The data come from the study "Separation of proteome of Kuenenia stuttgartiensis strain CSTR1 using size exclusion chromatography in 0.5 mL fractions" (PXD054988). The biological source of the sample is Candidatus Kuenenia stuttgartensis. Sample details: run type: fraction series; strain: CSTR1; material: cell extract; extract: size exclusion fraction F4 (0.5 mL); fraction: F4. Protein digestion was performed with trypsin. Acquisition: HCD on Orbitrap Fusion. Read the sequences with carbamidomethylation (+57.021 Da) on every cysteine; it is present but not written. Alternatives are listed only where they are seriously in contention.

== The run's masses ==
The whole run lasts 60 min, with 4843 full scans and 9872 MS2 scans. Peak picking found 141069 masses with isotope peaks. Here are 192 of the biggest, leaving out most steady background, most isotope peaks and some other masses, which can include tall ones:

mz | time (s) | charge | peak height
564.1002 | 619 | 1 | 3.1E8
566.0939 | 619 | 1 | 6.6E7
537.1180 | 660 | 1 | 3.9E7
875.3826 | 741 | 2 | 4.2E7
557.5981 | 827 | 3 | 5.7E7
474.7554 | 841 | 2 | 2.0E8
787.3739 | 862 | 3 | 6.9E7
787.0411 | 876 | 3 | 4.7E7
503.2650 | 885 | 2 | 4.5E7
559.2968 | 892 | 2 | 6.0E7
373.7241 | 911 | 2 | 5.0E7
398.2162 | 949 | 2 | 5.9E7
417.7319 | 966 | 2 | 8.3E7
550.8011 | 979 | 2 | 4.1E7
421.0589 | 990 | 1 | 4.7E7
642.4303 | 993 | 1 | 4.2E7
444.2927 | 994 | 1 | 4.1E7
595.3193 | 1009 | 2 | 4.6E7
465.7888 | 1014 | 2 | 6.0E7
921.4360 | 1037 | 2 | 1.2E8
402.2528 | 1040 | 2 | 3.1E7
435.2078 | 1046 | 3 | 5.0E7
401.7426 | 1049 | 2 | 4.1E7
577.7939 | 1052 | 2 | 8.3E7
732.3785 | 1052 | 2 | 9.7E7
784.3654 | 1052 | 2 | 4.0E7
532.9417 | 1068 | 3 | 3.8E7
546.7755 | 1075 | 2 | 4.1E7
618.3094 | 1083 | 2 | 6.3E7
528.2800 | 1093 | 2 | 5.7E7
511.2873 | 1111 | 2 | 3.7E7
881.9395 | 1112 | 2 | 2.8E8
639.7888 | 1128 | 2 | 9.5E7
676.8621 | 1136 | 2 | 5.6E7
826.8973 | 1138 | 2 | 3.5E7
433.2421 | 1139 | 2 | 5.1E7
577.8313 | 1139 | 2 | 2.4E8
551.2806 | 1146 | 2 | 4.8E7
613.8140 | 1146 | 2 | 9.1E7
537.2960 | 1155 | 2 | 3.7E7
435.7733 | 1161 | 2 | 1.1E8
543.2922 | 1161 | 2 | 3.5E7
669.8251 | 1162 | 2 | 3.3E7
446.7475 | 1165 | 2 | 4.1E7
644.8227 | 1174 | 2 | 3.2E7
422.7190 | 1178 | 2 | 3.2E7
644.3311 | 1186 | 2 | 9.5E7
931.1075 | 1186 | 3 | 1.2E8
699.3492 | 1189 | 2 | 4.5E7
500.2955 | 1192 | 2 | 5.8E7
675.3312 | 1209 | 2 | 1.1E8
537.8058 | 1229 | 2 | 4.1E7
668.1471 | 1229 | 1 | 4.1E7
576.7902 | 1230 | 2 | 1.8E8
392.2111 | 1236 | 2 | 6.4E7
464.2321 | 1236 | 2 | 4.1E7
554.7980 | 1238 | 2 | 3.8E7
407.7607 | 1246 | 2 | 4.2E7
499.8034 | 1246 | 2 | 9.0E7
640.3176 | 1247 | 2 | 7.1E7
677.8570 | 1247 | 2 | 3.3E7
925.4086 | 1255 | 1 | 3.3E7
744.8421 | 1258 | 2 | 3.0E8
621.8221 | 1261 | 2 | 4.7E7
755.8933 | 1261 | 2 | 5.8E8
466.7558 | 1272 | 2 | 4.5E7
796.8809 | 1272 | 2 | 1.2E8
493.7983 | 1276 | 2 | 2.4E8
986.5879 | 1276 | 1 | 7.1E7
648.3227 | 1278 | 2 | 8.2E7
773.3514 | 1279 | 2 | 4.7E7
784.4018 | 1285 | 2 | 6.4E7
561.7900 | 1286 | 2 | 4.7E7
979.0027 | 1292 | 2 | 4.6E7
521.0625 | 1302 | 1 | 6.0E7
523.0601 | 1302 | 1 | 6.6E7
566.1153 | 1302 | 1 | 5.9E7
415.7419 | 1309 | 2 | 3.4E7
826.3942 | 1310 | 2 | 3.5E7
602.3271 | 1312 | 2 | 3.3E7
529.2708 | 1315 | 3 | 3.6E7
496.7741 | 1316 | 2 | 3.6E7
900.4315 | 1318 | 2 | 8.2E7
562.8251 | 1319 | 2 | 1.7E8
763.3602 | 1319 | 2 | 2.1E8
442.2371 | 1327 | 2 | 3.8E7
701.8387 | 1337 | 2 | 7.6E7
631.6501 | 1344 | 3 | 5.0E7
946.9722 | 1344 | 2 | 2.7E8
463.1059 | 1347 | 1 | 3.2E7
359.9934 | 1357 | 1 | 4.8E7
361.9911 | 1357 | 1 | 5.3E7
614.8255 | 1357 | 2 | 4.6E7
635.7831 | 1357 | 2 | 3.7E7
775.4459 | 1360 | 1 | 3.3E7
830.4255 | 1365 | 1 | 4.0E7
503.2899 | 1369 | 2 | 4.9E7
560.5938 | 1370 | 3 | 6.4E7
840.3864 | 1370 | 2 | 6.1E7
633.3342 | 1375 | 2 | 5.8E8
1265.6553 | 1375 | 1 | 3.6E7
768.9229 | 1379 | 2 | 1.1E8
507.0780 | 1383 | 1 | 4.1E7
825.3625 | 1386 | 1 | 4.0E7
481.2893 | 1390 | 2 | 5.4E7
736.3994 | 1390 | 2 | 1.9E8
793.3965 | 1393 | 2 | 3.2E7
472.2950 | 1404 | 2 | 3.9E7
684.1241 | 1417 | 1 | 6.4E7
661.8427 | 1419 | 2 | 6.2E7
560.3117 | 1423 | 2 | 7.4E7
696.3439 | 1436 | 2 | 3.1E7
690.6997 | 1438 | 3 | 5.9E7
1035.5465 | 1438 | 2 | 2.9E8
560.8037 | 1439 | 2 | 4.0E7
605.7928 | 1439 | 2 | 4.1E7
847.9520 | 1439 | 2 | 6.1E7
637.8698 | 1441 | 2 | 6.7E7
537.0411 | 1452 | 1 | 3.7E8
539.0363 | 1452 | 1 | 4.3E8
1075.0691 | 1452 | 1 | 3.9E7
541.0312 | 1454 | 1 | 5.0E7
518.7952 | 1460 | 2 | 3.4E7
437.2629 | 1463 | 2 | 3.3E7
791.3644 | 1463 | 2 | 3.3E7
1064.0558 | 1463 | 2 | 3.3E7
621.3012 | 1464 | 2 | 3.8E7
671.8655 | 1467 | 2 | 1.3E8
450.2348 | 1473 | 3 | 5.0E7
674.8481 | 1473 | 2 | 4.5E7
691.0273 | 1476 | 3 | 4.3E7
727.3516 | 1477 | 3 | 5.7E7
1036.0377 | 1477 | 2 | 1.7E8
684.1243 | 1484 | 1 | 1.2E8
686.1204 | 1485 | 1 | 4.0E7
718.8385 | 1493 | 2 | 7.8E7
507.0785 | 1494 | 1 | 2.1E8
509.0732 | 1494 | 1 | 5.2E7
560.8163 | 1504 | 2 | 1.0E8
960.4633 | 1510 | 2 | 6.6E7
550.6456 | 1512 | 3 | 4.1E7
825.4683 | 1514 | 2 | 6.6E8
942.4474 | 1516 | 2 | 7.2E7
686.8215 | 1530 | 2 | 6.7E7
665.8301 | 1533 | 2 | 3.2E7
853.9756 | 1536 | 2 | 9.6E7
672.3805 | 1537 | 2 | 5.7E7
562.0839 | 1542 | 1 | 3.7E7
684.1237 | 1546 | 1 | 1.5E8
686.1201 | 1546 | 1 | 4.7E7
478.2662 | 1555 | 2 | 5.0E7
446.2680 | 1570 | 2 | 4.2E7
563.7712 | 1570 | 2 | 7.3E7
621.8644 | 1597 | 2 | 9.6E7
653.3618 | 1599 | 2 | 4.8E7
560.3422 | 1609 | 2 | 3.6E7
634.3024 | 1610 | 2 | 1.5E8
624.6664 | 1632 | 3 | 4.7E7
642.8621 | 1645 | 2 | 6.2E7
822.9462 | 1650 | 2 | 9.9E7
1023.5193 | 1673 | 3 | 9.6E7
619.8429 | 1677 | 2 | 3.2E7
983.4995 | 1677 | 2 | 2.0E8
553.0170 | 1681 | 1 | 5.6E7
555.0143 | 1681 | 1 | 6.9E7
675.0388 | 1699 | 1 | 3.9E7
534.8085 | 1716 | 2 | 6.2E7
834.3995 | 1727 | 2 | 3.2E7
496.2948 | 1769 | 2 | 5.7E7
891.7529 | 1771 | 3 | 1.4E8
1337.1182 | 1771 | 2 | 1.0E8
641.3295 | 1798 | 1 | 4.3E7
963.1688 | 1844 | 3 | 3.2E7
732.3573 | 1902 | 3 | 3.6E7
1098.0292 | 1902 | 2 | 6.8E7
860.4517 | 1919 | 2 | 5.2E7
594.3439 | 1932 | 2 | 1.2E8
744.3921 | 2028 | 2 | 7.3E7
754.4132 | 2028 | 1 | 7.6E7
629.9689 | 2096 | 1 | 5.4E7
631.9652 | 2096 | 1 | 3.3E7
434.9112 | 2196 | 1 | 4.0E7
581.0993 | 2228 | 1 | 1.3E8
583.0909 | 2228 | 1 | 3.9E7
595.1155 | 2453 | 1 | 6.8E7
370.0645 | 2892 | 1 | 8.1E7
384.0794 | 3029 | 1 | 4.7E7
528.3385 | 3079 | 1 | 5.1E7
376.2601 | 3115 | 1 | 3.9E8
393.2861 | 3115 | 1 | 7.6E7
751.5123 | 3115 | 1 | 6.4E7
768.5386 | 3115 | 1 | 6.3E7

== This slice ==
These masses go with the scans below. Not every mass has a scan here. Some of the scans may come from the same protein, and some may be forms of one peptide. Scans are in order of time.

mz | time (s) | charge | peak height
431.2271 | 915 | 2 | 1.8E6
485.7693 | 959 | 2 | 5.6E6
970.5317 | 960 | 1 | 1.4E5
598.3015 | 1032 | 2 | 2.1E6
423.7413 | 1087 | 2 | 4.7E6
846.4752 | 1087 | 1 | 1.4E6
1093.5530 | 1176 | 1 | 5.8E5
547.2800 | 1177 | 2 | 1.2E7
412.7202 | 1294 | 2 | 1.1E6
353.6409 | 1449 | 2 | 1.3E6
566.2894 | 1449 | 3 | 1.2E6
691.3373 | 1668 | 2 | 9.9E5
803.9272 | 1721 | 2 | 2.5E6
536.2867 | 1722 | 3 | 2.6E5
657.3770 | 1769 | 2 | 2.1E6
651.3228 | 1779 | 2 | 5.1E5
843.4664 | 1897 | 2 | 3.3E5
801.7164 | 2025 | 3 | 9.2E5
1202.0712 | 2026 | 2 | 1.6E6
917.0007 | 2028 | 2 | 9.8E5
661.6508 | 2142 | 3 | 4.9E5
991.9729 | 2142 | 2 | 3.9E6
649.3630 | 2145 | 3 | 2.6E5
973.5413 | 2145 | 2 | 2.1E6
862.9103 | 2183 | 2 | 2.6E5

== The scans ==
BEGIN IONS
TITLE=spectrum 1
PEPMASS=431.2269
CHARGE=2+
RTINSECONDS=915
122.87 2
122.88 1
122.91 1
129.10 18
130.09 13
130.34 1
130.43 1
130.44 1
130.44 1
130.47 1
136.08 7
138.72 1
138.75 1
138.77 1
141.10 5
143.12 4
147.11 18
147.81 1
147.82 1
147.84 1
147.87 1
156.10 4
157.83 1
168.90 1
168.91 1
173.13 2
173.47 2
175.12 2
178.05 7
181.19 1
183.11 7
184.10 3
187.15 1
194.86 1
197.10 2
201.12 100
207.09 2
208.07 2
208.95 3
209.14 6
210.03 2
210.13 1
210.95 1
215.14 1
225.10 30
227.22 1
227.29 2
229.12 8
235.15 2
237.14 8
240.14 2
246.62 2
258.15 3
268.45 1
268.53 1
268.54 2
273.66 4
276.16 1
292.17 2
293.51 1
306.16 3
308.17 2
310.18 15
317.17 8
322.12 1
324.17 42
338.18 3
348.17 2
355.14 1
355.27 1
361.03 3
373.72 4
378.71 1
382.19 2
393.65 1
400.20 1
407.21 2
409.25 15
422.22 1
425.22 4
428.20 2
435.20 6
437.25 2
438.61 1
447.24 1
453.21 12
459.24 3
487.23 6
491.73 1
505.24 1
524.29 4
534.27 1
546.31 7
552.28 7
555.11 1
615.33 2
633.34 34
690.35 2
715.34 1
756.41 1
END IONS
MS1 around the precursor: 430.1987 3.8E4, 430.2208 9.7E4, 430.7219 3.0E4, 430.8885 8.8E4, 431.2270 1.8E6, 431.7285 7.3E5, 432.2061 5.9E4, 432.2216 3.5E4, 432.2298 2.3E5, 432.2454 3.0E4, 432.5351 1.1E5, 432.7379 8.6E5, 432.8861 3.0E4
Putative peptide: DLSHVYK
Chance of being right: 0.99
Could also be: -
Protein: Peptidyl-prolyl cis-trans isomerase ppiD (ppiD, Q1Q206, Kuenenia stuttgartiensis)
Annotated peaks: 129.10 [y1-H2O], 130.09 [y1-NH3], 136.08 [immonium Y], 147.11 [y1], 197.10 [int(SH-CO)], 201.12 [a2], 207.09 [int(SH-H2O)], 209.14 [int(HV-CO)], 225.10 [int(SH)], 229.12 [b2], 237.14 [int(HV)], 273.66 [y4^2], 292.17 [y2-H2O], 306.16 [int(SHV-H2O)], 308.17 [y5-H2O^2], 310.18 [y2], 317.17 [y5^2], 324.17 [int(SHV)], 338.18 [int(LSH)], 373.72 [y6^2], 400.20 [int(HVY)], 409.25 [y3], 422.22 [parent-H2O^2], 425.22 [a4], 435.20 [b4-H2O], 437.25 [int(LSHV)], 453.21 [b4], 487.23 [int(SHVY)], 524.29 [a5], 534.27 [b5-H2O], 546.31 [y4], 552.28 [b5], 615.33 [y5-H2O], 633.34 [y5], 715.34 [b6]

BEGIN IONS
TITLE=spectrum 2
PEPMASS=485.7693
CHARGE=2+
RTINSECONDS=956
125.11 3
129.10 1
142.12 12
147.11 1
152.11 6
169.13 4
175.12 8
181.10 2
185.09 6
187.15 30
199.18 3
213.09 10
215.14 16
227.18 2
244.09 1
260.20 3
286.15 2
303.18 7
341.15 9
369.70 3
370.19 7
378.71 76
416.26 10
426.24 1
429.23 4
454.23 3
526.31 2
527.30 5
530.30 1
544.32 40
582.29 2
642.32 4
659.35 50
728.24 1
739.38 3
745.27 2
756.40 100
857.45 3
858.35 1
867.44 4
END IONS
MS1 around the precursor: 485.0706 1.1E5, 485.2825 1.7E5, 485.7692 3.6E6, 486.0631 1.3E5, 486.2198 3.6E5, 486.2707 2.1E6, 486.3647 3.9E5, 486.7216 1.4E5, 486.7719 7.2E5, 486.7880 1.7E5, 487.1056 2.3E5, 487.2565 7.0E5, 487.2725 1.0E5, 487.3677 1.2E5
Putative peptide: LTPDQIQR
Chance of being right: 0.99
Could also be: -
Protein: Peptidyl-prolyl cis-trans isomerase ppiD (ppiD, Q1Q206, Kuenenia stuttgartiensis)
Annotated peaks: 175.12 [y1], 185.09 [int(PD-CO)], 187.15 [a2], 213.09 [int(PD)], 215.14 [b2], 244.09 [int(DQ)], 286.15 [y2-NH3], 303.18 [y2], 341.15 [int(PDQ)], 369.70 [y6-H2O^2], 370.19 [y6-NH3^2], 378.71 [y6^2], 416.26 [y3], 429.23 [y7^2], 454.23 [int(PDQI)], 526.31 [y4-H2O], 527.30 [y4-NH3], 544.32 [y4], 582.29 [int(PDQIQ)], 642.32 [y5-NH3], 659.35 [y5], 739.38 [y6-NH3], 756.40 [y6], 857.45 [y7]

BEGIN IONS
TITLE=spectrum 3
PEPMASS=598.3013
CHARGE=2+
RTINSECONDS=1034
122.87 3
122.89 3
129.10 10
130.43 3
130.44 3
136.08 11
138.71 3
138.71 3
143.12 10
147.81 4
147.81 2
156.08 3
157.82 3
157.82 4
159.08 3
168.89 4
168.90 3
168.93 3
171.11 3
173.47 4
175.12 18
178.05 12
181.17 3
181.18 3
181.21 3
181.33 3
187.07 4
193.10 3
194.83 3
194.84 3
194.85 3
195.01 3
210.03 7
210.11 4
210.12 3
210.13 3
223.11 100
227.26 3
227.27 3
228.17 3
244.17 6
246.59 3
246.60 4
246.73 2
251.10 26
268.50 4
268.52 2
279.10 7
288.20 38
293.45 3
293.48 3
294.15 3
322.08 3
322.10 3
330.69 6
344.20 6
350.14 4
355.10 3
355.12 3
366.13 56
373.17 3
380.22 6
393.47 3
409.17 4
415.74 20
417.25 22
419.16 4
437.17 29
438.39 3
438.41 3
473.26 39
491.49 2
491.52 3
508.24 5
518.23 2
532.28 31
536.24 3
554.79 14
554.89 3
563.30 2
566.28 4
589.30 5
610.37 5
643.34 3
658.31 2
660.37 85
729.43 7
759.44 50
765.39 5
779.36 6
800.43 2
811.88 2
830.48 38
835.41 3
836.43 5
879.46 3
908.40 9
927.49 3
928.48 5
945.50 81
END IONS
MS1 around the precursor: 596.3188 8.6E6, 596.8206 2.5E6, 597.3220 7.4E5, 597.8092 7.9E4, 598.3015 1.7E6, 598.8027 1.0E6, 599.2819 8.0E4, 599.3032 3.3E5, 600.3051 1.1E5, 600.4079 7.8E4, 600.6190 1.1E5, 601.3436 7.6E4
Putative peptide: SYDAVKDEIR
Chance of being right: 0.99
Could also be: -
Protein: Peptidyl-prolyl cis-trans isomerase ppiD (ppiD, Q1Q206, Kuenenia stuttgartiensis)
Annotated peaks: 136.08 [immonium Y], 143.12 [int(AV-CO)], 159.08 [int(DA-CO)], 171.11 [int(AV)], 175.12 [y1], 187.07 [int(DA)], 223.11 [a2], 228.17 [int(VK)], 251.10 [b2], 279.10 [int(YD)], 288.20 [y2], 330.69 [y5^2], 350.14 [int(YDA)], 366.13 [b3], 373.17 [int(KDE)], 380.22 [y6^2], 409.17 [a4], 415.74 [y7^2], 417.25 [y3], 419.16 [b4-H2O], 437.17 [b4], 473.26 [y8^2], 508.24 [a5], 518.23 [b5-H2O], 532.28 [y4], 536.24 [b5], 554.79 [y9^2], 589.30 [parent-H2O^2], 643.34 [y5-NH3], 660.37 [y5], 759.44 [y6], 779.36 [b7], 830.48 [y7], 908.40 [b8], 927.49 [y8-H2O], 928.48 [y8-NH3], 945.50 [y8]

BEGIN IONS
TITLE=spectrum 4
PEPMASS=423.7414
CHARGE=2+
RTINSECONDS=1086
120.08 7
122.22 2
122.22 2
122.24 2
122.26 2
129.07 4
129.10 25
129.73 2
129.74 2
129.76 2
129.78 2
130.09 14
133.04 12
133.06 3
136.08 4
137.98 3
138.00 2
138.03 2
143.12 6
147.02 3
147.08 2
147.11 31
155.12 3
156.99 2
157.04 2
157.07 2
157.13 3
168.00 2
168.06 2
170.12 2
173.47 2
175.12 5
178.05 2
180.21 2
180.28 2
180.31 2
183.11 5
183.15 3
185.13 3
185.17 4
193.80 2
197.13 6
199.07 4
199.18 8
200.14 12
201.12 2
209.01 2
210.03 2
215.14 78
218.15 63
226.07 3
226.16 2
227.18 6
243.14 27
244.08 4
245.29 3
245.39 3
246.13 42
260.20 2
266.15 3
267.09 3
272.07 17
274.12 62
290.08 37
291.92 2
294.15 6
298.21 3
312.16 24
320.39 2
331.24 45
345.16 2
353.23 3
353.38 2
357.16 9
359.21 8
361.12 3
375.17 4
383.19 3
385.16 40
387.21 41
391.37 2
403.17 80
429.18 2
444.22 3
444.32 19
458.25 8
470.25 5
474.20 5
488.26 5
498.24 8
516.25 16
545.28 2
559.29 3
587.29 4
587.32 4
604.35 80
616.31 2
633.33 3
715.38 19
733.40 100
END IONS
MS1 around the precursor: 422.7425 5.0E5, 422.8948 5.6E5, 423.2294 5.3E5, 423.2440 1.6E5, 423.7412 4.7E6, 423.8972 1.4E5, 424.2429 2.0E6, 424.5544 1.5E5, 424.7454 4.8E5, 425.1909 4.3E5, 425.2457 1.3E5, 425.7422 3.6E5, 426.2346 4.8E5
Putative peptide: IECLIAK
Chance of being right: 0.99
Could also be: -
Protein: Peptidyl-prolyl cis-trans isomerase ppiD (ppiD, Q1Q206, Kuenenia stuttgartiensis)
Annotated peaks: 129.10 [y1-H2O], 130.09 [y1-NH3], 133.04 [immonium C(cam)], 147.11 [y1], 157.13 [int(IA-CO)], 185.13 [int(IA)], 199.18 [int(LI-CO)], 200.14 [y2-H2O], 201.12 [y2-NH3], 215.14 [a2], 218.15 [y2], 227.18 [int(LI)], 243.14 [b2], 246.13 [int(CL-CO)], 272.07 [int(EC-H2O)], 274.12 [int(CL)], 290.08 [int(EC)], 298.21 [int(LIA)], 331.24 [y3], 375.17 [a3], 385.16 [b3-H2O], 387.21 [int(CLI)], 403.17 [b3], 444.32 [y4], 458.25 [int(CLIA)], 488.26 [a4], 498.24 [b4-H2O], 516.25 [b4], 587.32 [y5-NH3], 604.35 [y5], 715.38 [y6-H2O], 733.40 [y6]

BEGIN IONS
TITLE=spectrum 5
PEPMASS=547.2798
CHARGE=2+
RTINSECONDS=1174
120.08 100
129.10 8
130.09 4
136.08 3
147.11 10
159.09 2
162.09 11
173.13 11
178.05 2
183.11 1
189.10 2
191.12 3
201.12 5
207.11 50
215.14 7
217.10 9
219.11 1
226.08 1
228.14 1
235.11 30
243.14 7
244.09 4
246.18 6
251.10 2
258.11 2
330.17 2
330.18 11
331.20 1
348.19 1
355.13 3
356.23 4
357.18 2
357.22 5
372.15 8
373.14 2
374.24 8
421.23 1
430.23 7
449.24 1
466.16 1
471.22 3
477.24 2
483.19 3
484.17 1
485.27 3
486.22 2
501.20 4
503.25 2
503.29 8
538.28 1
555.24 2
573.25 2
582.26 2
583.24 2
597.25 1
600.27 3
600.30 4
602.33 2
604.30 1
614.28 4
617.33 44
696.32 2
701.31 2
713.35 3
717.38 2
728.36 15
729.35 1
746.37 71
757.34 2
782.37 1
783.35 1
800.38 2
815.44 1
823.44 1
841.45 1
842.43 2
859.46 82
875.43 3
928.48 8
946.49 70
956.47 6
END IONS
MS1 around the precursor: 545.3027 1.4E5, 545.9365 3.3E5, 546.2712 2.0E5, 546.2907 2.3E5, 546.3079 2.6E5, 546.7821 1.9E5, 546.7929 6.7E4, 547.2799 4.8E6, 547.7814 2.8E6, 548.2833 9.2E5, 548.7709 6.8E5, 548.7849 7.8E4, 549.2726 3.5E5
Putative peptide: FSLENEQVK
Chance of being right: 0.99
Could also be: -
Protein: Peptidyl-prolyl cis-trans isomerase ppiD (ppiD, Q1Q206, Kuenenia stuttgartiensis)
Annotated peaks: 120.08 [immonium F], 129.10 [y1-H2O], 130.09 [y1-NH3], 147.11 [y1], 173.13 [int(SL-CO)], 183.11 [int(SL-H2O)], 201.12 [int(SL)], 207.11 [a2], 215.14 [int(LE-CO)], 217.10 [b2-H2O], 226.08 [int(EN-H2O)], 228.14 [int(QV)], 235.11 [b2], 243.14 [int(LE)], 244.09 [int(EN)], 246.18 [y2], 258.11 [int(EQ)], 330.17 [int(SLE)], 330.18 [b3-H2O], 348.19 [b3], 355.13 [int(ENE-H2O)], 356.23 [y3-H2O], 357.18 [int(LEN)], 357.22 [y3-NH3], 372.15 [int(NEQ)], 373.14 [int(ENE)], 374.24 [y3], 421.23 [y7-H2O^2], 430.23 [y7^2], 449.24 [a4], 471.22 [int(NEQV)], 477.24 [b4], 485.27 [y4-H2O], 486.22 [int(LENE)], 501.20 [int(ENEQ)], 503.29 [y4], 538.28 [parent-H2O^2], 600.30 [y5-NH3], 617.33 [y5], 728.36 [y6-H2O], 729.35 [y6-NH3], 746.37 [y6], 841.45 [y7-H2O], 842.43 [y7-NH3], 859.46 [y7], 928.48 [y8-H2O], 946.49 [y8]

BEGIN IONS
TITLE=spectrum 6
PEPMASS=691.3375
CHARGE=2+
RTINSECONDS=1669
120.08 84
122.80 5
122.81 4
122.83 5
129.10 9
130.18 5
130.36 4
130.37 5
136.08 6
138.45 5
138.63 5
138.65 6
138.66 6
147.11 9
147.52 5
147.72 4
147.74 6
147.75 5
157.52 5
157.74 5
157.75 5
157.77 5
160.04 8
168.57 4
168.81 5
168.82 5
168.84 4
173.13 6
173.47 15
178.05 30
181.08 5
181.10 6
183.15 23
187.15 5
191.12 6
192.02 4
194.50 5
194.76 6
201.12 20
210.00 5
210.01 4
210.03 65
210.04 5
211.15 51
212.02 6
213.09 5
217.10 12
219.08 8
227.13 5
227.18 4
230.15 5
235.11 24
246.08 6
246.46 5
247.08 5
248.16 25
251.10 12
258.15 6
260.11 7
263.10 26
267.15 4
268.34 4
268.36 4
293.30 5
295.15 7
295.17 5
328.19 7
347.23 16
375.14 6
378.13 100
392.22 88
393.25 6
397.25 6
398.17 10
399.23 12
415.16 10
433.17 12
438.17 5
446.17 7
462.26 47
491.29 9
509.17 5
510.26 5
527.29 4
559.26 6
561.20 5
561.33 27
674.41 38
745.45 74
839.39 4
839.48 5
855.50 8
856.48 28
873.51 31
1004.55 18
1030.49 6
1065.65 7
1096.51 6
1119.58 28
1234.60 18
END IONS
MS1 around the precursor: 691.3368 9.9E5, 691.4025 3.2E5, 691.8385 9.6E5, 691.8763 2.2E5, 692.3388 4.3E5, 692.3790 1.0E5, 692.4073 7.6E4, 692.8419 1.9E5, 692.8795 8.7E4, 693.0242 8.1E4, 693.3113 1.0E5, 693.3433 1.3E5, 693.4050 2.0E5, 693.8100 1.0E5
Putative peptide: FDDMQALVDVTK
Chance of being right: 0.99
Could also be: -
Protein: Peptidyl-prolyl cis-trans isomerase ppiD (ppiD, Q1Q206, Kuenenia stuttgartiensis)
Annotated peaks: 120.08 [immonium F], 129.10 [y1-H2O], 147.11 [y1], 173.13 [int(VT-CO)], 201.12 [int(VT)], 219.08 [int(DM-CO)], 230.15 [y2-H2O], 235.11 [a2], 247.08 [int(DM)], 248.16 [y2], 260.11 [int(MQ)], 263.10 [b2], 328.19 [int(LVD)], 347.23 [y3], 375.14 [int(DMQ)], 378.13 [b3], 399.23 [int(ALVD)], 446.17 [int(DMQA)], 462.26 [y4], 509.17 [b4], 561.33 [y5], 674.41 [y6], 745.45 [y7], 855.50 [y8-H2O], 856.48 [y8-NH3], 873.51 [y8], 1004.55 [y9], 1119.58 [y10], 1234.60 [y11]

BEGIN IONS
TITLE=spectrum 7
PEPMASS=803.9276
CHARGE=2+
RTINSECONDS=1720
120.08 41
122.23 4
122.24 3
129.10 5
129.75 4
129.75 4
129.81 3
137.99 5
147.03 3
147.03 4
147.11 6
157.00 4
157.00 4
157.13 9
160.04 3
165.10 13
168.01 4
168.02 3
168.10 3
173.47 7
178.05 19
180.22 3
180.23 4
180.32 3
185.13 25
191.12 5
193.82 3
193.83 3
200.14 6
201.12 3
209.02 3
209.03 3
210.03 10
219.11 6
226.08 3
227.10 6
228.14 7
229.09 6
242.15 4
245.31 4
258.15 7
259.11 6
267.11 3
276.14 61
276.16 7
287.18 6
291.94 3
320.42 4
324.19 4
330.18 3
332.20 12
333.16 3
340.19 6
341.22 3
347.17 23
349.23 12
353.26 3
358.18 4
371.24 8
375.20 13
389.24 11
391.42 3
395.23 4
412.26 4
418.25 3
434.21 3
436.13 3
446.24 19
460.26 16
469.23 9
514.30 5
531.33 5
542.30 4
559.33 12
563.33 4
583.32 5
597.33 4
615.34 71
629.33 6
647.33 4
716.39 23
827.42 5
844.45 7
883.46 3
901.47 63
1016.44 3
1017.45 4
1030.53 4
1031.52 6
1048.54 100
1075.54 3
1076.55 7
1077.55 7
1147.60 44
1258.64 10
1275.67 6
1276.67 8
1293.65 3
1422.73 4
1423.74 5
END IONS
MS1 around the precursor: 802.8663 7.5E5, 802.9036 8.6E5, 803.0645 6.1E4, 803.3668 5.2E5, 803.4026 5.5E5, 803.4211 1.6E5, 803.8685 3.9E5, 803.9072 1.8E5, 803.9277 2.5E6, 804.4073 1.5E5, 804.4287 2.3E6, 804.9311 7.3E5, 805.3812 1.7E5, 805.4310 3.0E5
Putative peptide: IAFQVFGQTPELEK
Chance of being right: 0.99
Could also be: -
Protein: Peptidyl-prolyl cis-trans isomerase ppiD (ppiD, Q1Q206, Kuenenia stuttgartiensis)
Annotated peaks: 120.08 [immonium F], 129.10 [y1-H2O], 147.11 [y1], 157.13 [a2], 185.13 [b2], 191.12 [int(AF-CO)], 200.14 [int(QV-CO)], 219.11 [int(AF)], 227.10 [int(PE)], 228.14 [int(QV)], 258.15 [y2-H2O], 276.14 [int(FQ)], 276.16 [y2], 332.20 [b3], 333.16 [int(FGQ)], 340.19 [int(PEL)], 347.17 [int(AFQ)], 375.20 [int(FQV)], 389.24 [y3], 434.21 [int(FGQT)], 446.24 [int(AFQV)], 460.26 [b4], 469.23 [int(PELE)], 531.33 [a5], 542.30 [b5-NH3], 559.33 [b5], 597.33 [y5-H2O], 615.34 [y5], 629.33 [y11-H2O^2], 716.39 [y6], 827.42 [y7-NH3], 844.45 [y7], 883.46 [y8-H2O], 901.47 [y8], 1030.53 [y9-H2O], 1048.54 [y9], 1147.60 [y10], 1258.64 [y11-NH3], 1275.67 [y11], 1276.67 [y11+i], 1422.73 [y12], 1423.74 [y12+i]

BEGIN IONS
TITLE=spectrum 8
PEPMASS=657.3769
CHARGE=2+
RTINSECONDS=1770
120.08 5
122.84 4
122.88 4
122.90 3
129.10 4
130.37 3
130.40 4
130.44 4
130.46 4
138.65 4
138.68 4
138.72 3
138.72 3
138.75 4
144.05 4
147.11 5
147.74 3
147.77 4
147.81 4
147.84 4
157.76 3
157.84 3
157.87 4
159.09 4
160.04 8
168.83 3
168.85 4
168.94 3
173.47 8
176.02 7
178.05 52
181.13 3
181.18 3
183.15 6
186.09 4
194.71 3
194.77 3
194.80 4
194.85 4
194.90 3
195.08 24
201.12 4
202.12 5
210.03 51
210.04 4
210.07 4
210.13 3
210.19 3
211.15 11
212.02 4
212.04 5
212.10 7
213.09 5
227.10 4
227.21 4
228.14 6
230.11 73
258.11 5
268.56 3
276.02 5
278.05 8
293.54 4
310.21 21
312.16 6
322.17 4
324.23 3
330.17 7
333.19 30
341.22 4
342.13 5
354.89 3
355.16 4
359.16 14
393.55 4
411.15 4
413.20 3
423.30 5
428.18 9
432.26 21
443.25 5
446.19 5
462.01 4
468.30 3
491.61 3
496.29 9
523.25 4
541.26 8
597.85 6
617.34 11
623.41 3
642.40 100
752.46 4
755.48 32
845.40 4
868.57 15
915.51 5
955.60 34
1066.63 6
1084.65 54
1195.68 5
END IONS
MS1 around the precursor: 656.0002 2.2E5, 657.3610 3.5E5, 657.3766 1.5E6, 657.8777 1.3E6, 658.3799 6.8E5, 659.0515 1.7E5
Putative peptide: TQESIIPIVWK
Chance of being right: 0.99
Could also be: -
Protein: Peptidyl-prolyl cis-trans isomerase ppiD (ppiD, Q1Q206, Kuenenia stuttgartiensis)
Annotated peaks: 129.10 [y1-H2O], 147.11 [y1], 159.09 [immonium W], 183.15 [int(IP-CO)], 201.12 [int(SI)], 202.12 [a2], 211.15 [int(IP)], 212.10 [b2-H2O], 213.09 [b2-NH3], 230.11 [b2], 258.11 [int(QE)], 310.21 [int(PIV)], 312.16 [int(ESI-H2O)], 324.23 [int(IIP)], 330.17 [int(ESI)], 333.19 [y2], 342.13 [b3-NH3], 359.16 [b3], 423.30 [int(IPIV)], 428.18 [b4-H2O], 432.26 [y3], 443.25 [int(ESII)], 446.19 [b4], 496.29 [int(PIVW)], 541.26 [b5-H2O], 597.85 [y10-H2O^2], 642.40 [y5], 755.48 [y6], 868.57 [y7], 955.60 [y8], 1066.63 [y9-H2O], 1084.65 [y9], 1195.68 [y10-NH3]

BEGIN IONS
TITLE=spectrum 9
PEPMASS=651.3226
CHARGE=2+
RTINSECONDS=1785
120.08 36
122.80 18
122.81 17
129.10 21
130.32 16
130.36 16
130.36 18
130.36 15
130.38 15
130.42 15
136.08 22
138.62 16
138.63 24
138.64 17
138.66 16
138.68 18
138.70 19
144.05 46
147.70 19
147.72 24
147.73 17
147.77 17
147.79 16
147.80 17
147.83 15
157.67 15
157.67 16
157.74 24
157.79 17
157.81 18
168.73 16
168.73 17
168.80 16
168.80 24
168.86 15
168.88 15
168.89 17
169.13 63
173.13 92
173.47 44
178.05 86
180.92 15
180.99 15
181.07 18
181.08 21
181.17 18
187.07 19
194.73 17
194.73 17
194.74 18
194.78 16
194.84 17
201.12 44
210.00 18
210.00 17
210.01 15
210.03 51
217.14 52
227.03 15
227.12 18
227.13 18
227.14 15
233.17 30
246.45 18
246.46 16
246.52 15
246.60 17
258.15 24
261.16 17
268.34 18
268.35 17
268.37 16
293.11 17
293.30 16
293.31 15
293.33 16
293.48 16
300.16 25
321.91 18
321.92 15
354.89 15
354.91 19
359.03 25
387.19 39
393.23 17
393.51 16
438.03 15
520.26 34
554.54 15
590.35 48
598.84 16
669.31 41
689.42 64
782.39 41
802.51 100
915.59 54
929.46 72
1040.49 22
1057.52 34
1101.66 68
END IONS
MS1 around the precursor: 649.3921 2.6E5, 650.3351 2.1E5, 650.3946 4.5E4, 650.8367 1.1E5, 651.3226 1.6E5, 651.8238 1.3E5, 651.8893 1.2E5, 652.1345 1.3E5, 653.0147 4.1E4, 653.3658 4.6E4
Putative peptide: LMQFLCNTFK
Chance of being right: 0.90
Could also be: -
Protein: Peptidyl-prolyl cis-trans isomerase ppiD (ppiD, Q1Q206, Kuenenia stuttgartiensis)
Annotated peaks: 120.08 [immonium F], 129.10 [y1-H2O], 217.14 [a2], 227.12 [b2-H2O], 520.26 [b4], 669.31 [y5], 782.39 [y6], 929.46 [y7], 1040.49 [y8-NH3], 1057.52 [y8]

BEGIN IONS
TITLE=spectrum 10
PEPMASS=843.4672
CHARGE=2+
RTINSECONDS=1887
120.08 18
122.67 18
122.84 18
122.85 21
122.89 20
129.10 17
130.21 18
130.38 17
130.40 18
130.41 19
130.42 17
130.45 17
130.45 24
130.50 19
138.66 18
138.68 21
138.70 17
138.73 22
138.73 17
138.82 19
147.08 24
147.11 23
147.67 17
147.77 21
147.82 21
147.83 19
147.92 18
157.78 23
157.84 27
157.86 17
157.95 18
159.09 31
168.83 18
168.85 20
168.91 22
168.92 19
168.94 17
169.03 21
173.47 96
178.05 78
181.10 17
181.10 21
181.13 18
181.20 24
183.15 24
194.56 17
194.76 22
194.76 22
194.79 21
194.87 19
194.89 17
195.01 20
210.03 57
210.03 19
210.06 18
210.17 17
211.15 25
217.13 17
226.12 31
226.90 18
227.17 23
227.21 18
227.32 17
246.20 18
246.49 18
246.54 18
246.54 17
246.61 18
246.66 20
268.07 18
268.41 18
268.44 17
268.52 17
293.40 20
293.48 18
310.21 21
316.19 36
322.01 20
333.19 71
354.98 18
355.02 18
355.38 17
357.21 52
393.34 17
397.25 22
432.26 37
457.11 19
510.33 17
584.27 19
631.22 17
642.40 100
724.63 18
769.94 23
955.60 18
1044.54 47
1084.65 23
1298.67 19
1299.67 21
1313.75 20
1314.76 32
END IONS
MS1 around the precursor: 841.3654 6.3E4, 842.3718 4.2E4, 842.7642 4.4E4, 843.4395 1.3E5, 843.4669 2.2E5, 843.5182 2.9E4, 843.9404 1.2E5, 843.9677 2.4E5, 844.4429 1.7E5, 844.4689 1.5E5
Against scan 8, the neutral mass is about 372.18 Da heavier. Recurring here: that scan's y1, y2, y3, y5, y8 and y9.
Putative peptide: FPQTQESIIPIVWK
Chance of being right: 0.99
Could also be: -
Protein: Peptidyl-prolyl cis-trans isomerase ppiD (ppiD, Q1Q206, Kuenenia stuttgartiensis)
Annotated peaks: 120.08 [immonium F], 129.10 [y1-H2O], 147.11 [y1], 159.09 [immonium W], 217.13 [a2], 333.19 [y2], 432.26 [y3], 642.40 [y5], 769.94 [y13^2], 955.60 [y8], 1044.54 [b9], 1084.65 [y9], 1313.75 [y11], 1314.76 [y11+i]

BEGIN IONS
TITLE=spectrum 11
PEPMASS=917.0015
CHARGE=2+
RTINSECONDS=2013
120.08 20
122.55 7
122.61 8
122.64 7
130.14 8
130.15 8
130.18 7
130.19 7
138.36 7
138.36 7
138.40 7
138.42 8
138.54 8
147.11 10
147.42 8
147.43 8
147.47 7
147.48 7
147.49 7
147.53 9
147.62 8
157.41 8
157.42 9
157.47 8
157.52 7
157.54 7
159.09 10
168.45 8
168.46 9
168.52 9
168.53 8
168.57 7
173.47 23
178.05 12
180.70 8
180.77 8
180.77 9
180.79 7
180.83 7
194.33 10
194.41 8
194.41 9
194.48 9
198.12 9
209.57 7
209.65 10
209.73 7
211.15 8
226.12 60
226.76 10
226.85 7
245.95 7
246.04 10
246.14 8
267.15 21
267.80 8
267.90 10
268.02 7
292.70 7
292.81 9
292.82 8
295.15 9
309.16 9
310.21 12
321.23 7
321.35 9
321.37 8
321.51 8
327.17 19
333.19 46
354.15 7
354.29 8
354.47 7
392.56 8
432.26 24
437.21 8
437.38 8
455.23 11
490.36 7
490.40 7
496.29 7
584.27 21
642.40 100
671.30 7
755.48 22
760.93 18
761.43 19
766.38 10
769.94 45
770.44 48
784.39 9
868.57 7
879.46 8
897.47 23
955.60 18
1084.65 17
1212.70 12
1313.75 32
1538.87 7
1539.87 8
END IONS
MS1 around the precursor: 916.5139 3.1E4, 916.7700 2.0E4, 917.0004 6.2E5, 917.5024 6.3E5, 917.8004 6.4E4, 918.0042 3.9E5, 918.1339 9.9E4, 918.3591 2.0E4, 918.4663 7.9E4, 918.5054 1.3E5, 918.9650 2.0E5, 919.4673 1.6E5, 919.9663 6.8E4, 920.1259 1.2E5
Against scan 10, the neutral mass is about 147.07 Da heavier. Recurring here: that scan's y1, y2, y3, y5, y8, y9, y11 and y13^2.
Putative peptide: FFPQTQESIIPIVWK
Chance of being right: 0.99
Could also be: -
Protein: Peptidyl-prolyl cis-trans isomerase ppiD (ppiD, Q1Q206, Kuenenia stuttgartiensis)
Annotated peaks: 120.08 [immonium F], 147.11 [y1], 159.09 [immonium W], 267.15 [a2], 295.15 [b2], 309.16 [int(PQT-H2O)], 310.21 [int(PIV)], 327.17 [int(PQT)], 333.19 [y2], 432.26 [y3], 455.23 [int(PQTQ)], 496.29 [int(PIVW)], 584.27 [int(PQTQE)], 642.40 [y5], 671.30 [int(PQTQES)], 755.48 [y6], 760.93 [y13-H2O^2], 761.43 [y13-NH3^2], 769.94 [y13^2], 770.44 [y13^2+i], 868.57 [y7], 955.60 [y8], 1084.65 [y9], 1212.70 [y10], 1313.75 [y11], 1538.87 [y13], 1539.87 [y13+i]

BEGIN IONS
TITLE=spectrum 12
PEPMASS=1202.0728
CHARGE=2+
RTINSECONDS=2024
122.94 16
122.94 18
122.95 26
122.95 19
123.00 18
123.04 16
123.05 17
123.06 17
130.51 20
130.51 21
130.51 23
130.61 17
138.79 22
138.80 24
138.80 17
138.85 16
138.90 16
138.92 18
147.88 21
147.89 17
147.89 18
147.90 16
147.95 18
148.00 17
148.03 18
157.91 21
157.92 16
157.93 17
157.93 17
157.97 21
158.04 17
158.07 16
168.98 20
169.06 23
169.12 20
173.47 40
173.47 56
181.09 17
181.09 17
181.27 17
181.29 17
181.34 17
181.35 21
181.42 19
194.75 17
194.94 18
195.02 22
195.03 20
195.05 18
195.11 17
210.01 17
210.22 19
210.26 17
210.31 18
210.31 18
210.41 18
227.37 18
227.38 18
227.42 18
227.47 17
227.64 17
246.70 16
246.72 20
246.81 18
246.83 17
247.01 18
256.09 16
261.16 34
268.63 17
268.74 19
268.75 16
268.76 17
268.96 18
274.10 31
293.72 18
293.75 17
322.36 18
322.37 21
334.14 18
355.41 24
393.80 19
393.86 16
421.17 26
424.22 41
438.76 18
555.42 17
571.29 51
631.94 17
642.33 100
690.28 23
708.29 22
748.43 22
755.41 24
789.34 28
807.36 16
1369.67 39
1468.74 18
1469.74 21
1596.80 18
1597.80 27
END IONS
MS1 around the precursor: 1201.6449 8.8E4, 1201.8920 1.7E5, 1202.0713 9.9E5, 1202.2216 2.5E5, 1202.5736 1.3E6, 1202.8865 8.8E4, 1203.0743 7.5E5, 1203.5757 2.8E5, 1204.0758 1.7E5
Putative peptide: ASDFADTVQVNEEELIAFYNK
Chance of being right: 0.99
Could also be: -
Protein: Peptidyl-prolyl cis-trans isomerase ppiD (ppiD, Q1Q206, Kuenenia stuttgartiensis)
Annotated peaks: 256.09 [b3-H2O], 261.16 [y2], 274.10 [b3], 334.14 [int(DFA)], 421.17 [b4], 424.22 [y3], 571.29 [y4], 642.33 [y5], 690.28 [b7-H2O], 708.29 [b7], 755.41 [y6], 789.34 [b8-H2O], 807.36 [b8], 1369.67 [y11], 1468.74 [y12], 1469.74 [y12+i], 1596.80 [y13], 1597.80 [y13+i]

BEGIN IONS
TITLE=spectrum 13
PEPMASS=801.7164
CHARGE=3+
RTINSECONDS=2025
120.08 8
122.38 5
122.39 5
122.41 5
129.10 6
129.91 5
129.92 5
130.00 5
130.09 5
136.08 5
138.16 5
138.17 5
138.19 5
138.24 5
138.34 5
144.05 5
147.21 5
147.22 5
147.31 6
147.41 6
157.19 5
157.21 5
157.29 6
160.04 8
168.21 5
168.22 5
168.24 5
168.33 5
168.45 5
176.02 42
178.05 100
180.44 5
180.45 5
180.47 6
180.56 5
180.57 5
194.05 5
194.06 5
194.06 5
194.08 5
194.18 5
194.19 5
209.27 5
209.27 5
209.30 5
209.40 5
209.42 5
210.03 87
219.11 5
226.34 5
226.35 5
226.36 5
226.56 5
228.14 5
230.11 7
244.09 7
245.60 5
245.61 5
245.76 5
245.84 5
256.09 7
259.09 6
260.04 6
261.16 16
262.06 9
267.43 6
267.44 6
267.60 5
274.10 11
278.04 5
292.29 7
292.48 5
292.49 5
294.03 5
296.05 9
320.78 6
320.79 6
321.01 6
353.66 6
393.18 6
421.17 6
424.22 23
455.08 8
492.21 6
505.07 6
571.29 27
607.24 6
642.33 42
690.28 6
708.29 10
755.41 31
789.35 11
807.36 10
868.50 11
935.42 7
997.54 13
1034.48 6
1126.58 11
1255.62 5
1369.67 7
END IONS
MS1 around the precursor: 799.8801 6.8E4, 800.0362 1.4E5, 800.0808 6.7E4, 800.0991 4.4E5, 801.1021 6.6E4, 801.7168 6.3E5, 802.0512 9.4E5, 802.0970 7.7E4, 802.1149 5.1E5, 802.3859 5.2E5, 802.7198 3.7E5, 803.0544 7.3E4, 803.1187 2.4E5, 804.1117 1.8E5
Same neutral mass as scan 12, at another charge and at about the same time. Recurring here: scan 12's b7, b8, y2, y3, y4, y5, y6 and y11.
Putative peptide: ASDFADTVQVNEEELIAFYNK
Chance of being right: 0.99
Could also be: -
Protein: Peptidyl-prolyl cis-trans isomerase ppiD (ppiD, Q1Q206, Kuenenia stuttgartiensis)
Annotated peaks: 120.08 [immonium F], 129.10 [y1-H2O], 130.09 [y1-NH3], 136.08 [immonium Y], 256.09 [b3-H2O], 261.16 [y2], 274.10 [b3], 393.18 [a4], 421.17 [b4], 424.22 [y3], 492.21 [b5], 571.29 [y4], 607.24 [b6], 642.33 [y5], 690.28 [b7-H2O], 708.29 [b7], 755.41 [y6], 789.35 [b8-H2O], 807.36 [b8], 868.50 [y7], 935.42 [b9], 997.54 [y8], 1034.48 [b10], 1126.58 [y9], 1255.62 [y10], 1369.67 [y11]

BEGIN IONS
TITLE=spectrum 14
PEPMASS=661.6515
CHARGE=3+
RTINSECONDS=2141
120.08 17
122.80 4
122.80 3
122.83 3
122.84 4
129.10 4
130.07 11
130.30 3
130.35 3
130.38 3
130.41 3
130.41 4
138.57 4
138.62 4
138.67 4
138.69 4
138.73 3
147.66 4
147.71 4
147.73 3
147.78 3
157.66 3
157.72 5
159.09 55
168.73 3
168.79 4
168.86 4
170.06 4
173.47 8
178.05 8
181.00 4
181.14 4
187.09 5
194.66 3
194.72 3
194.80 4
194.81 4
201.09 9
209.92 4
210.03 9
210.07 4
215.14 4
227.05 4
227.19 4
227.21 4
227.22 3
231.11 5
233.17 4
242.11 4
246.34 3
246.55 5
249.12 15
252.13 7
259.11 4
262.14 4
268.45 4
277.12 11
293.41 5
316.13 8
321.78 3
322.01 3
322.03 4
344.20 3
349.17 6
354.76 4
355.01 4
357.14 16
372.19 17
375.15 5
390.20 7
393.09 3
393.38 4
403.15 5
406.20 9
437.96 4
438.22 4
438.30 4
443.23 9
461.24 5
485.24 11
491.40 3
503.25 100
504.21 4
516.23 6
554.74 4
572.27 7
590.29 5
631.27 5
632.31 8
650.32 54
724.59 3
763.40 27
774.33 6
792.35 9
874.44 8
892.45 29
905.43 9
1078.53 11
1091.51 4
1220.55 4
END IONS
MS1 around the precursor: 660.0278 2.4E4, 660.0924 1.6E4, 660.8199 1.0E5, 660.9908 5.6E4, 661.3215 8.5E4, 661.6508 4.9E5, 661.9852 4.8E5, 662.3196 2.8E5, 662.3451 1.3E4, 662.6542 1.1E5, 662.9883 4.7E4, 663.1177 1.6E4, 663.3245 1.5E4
Putative peptide: EFLAESDLWEIFPGSDK
Chance of being right: 0.99
Could also be: -
Protein: Peptidyl-prolyl cis-trans isomerase ppiD (ppiD, Q1Q206, Kuenenia stuttgartiensis)
Annotated peaks: 120.08 [immonium F], 129.10 [y1-H2O], 159.09 [immonium W], 201.09 [int(AE)], 242.11 [int(PGS)], 249.12 [a2], 252.13 [y5^2], 259.11 [b2-H2O], 262.14 [y2], 277.12 [b2], 316.13 [int(WE)], 349.17 [y3], 357.14 [int(PGSD)], 372.19 [b3-H2O], 390.20 [b3], 403.15 [int(AESD)], 406.20 [y4], 443.23 [b4-H2O], 461.24 [b4], 485.24 [y5-H2O], 503.25 [y5], 572.27 [b5-H2O], 590.29 [b5], 632.31 [y6-H2O], 650.32 [y6], 763.40 [y7], 774.33 [b7-H2O], 792.35 [b7], 874.44 [y8-H2O], 892.45 [y8], 905.43 [b8], 1078.53 [y9], 1091.51 [b9], 1220.55 [b10]

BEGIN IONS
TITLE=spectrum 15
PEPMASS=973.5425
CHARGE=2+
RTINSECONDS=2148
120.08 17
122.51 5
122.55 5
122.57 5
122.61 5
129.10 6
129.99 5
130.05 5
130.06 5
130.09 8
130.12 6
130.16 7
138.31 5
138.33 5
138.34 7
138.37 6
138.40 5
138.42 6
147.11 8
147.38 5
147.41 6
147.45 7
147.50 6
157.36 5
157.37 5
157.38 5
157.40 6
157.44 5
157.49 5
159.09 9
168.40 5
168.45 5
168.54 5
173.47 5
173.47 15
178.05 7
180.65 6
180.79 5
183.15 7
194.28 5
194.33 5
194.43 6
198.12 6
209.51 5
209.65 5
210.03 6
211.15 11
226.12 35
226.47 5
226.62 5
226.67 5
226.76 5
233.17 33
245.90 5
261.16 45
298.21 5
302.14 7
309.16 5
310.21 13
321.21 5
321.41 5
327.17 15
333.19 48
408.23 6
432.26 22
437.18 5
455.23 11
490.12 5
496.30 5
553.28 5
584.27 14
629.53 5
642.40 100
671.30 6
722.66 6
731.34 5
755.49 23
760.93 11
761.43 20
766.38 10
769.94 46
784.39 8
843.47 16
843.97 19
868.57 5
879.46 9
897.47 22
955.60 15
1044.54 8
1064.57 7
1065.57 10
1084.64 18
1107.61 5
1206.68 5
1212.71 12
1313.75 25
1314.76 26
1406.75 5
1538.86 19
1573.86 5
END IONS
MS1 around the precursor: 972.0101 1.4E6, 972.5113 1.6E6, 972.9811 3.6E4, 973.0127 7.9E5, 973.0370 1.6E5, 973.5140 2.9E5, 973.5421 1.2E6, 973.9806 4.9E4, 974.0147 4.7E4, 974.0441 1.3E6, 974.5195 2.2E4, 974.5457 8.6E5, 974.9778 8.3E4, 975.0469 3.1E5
Relative to scan 11, this peptide measures about 113.08 Da heavier. The peaks in common include that scan's y6, y7, y8, y9, y10, y11, y13 and y13^2. Shifted by that mass: scan 11's b2 to 408.23 (b3 here).
Putative peptide: LFFPQTQESIIPIVWK
Chance of being right: 0.99
Could also be: -
Protein: Peptidyl-prolyl cis-trans isomerase ppiD (ppiD, Q1Q206, Kuenenia stuttgartiensis)
Annotated peaks: 120.08 [immonium F], 129.10 [y1-H2O], 130.09 [y1-NH3], 147.11 [y1], 159.09 [immonium W], 183.15 [int(IP-CO)], 198.12 [int(PQ-CO)], 211.15 [int(IP)], 226.12 [int(PQ)], 233.17 [a2], 261.16 [b2], 309.16 [int(PQT-H2O)], 310.21 [int(PIV)], 327.17 [int(PQT)], 333.19 [y2], 408.23 [b3], 432.26 [y3], 455.23 [int(PQTQ)], 496.30 [int(PIVW)], 584.27 [int(PQTQE)], 642.40 [y5], 671.30 [int(PQTQES)], 755.49 [y6], 760.93 [y13-H2O^2], 761.43 [y13-NH3^2], 769.94 [y13^2], 843.47 [y14^2], 843.97 [y14^2+i], 868.57 [y7], 955.60 [y8], 1084.64 [y9], 1212.71 [y10], 1313.75 [y11], 1314.76 [y11+i], 1538.86 [y13]

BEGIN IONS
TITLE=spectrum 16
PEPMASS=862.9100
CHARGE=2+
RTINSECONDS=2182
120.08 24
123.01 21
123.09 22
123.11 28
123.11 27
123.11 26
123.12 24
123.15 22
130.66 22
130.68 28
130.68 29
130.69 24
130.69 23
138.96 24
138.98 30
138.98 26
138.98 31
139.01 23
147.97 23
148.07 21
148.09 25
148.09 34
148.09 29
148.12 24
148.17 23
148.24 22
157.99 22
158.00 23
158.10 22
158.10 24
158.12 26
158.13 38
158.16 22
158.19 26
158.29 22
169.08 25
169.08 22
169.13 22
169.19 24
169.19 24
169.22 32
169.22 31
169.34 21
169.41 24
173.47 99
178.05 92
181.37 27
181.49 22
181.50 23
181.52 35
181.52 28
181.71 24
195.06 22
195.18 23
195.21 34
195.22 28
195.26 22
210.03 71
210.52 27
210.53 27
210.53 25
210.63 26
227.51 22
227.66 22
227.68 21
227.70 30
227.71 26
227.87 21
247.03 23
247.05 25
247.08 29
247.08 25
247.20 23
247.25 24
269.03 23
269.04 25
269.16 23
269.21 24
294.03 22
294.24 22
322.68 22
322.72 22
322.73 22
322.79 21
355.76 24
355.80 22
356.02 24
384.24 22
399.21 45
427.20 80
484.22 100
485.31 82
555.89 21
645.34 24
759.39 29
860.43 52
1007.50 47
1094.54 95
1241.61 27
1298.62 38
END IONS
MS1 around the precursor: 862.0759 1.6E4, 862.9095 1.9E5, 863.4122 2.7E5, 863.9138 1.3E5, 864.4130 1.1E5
Putative peptide: unknown

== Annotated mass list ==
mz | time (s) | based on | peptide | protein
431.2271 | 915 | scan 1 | DLSHVYK | ppiD
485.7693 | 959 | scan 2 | LTPDQIQR | ppiD
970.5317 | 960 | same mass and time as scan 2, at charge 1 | LTPDQIQR | ppiD
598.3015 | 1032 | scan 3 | SYDAVKDEIR | ppiD
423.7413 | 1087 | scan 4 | IECLIAK | ppiD
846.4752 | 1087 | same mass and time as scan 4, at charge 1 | IECLIAK | ppiD
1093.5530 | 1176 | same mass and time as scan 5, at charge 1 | FSLENEQVK | ppiD
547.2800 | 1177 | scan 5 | FSLENEQVK | ppiD
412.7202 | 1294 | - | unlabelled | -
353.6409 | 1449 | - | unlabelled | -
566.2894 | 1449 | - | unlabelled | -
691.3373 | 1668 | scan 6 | FDDMQALVDVTK | ppiD
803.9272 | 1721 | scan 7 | IAFQVFGQTPELEK | ppiD
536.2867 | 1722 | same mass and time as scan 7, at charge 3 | IAFQVFGQTPELEK | ppiD
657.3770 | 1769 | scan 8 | TQESIIPIVWK | ppiD
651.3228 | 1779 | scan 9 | LMQFLCNTFK | ppiD
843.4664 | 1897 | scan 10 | FPQTQESIIPIVWK | ppiD
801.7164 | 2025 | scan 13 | ASDFADTVQVNEEELIAFYNK | ppiD
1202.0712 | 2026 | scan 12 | ASDFADTVQVNEEELIAFYNK | ppiD
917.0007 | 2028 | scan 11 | FFPQTQESIIPIVWK | ppiD
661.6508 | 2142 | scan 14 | EFLAESDLWEIFPGSDK | ppiD
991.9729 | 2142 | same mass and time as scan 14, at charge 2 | EFLAESDLWEIFPGSDK | ppiD
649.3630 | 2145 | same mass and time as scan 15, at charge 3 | LFFPQTQESIIPIVWK | ppiD
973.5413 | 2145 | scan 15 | LFFPQTQESIIPIVWK | ppiD
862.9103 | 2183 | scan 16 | unlabelled | -

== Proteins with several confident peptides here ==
- Scans 1, 2, 3, 4, 5, 6, 7, 8, 9, 10, 11, 12, 13, 14 and 15: 14 peptides of Peptidyl-prolyl cis-trans isomerase ppiD (ppiD, Q1Q206, Kuenenia stuttgartiensis). These scans cover residues 63-78, 105-118, 121-138, 168-176, 184-204, 227-245, 291-307 and 364-380 of its 582 residues.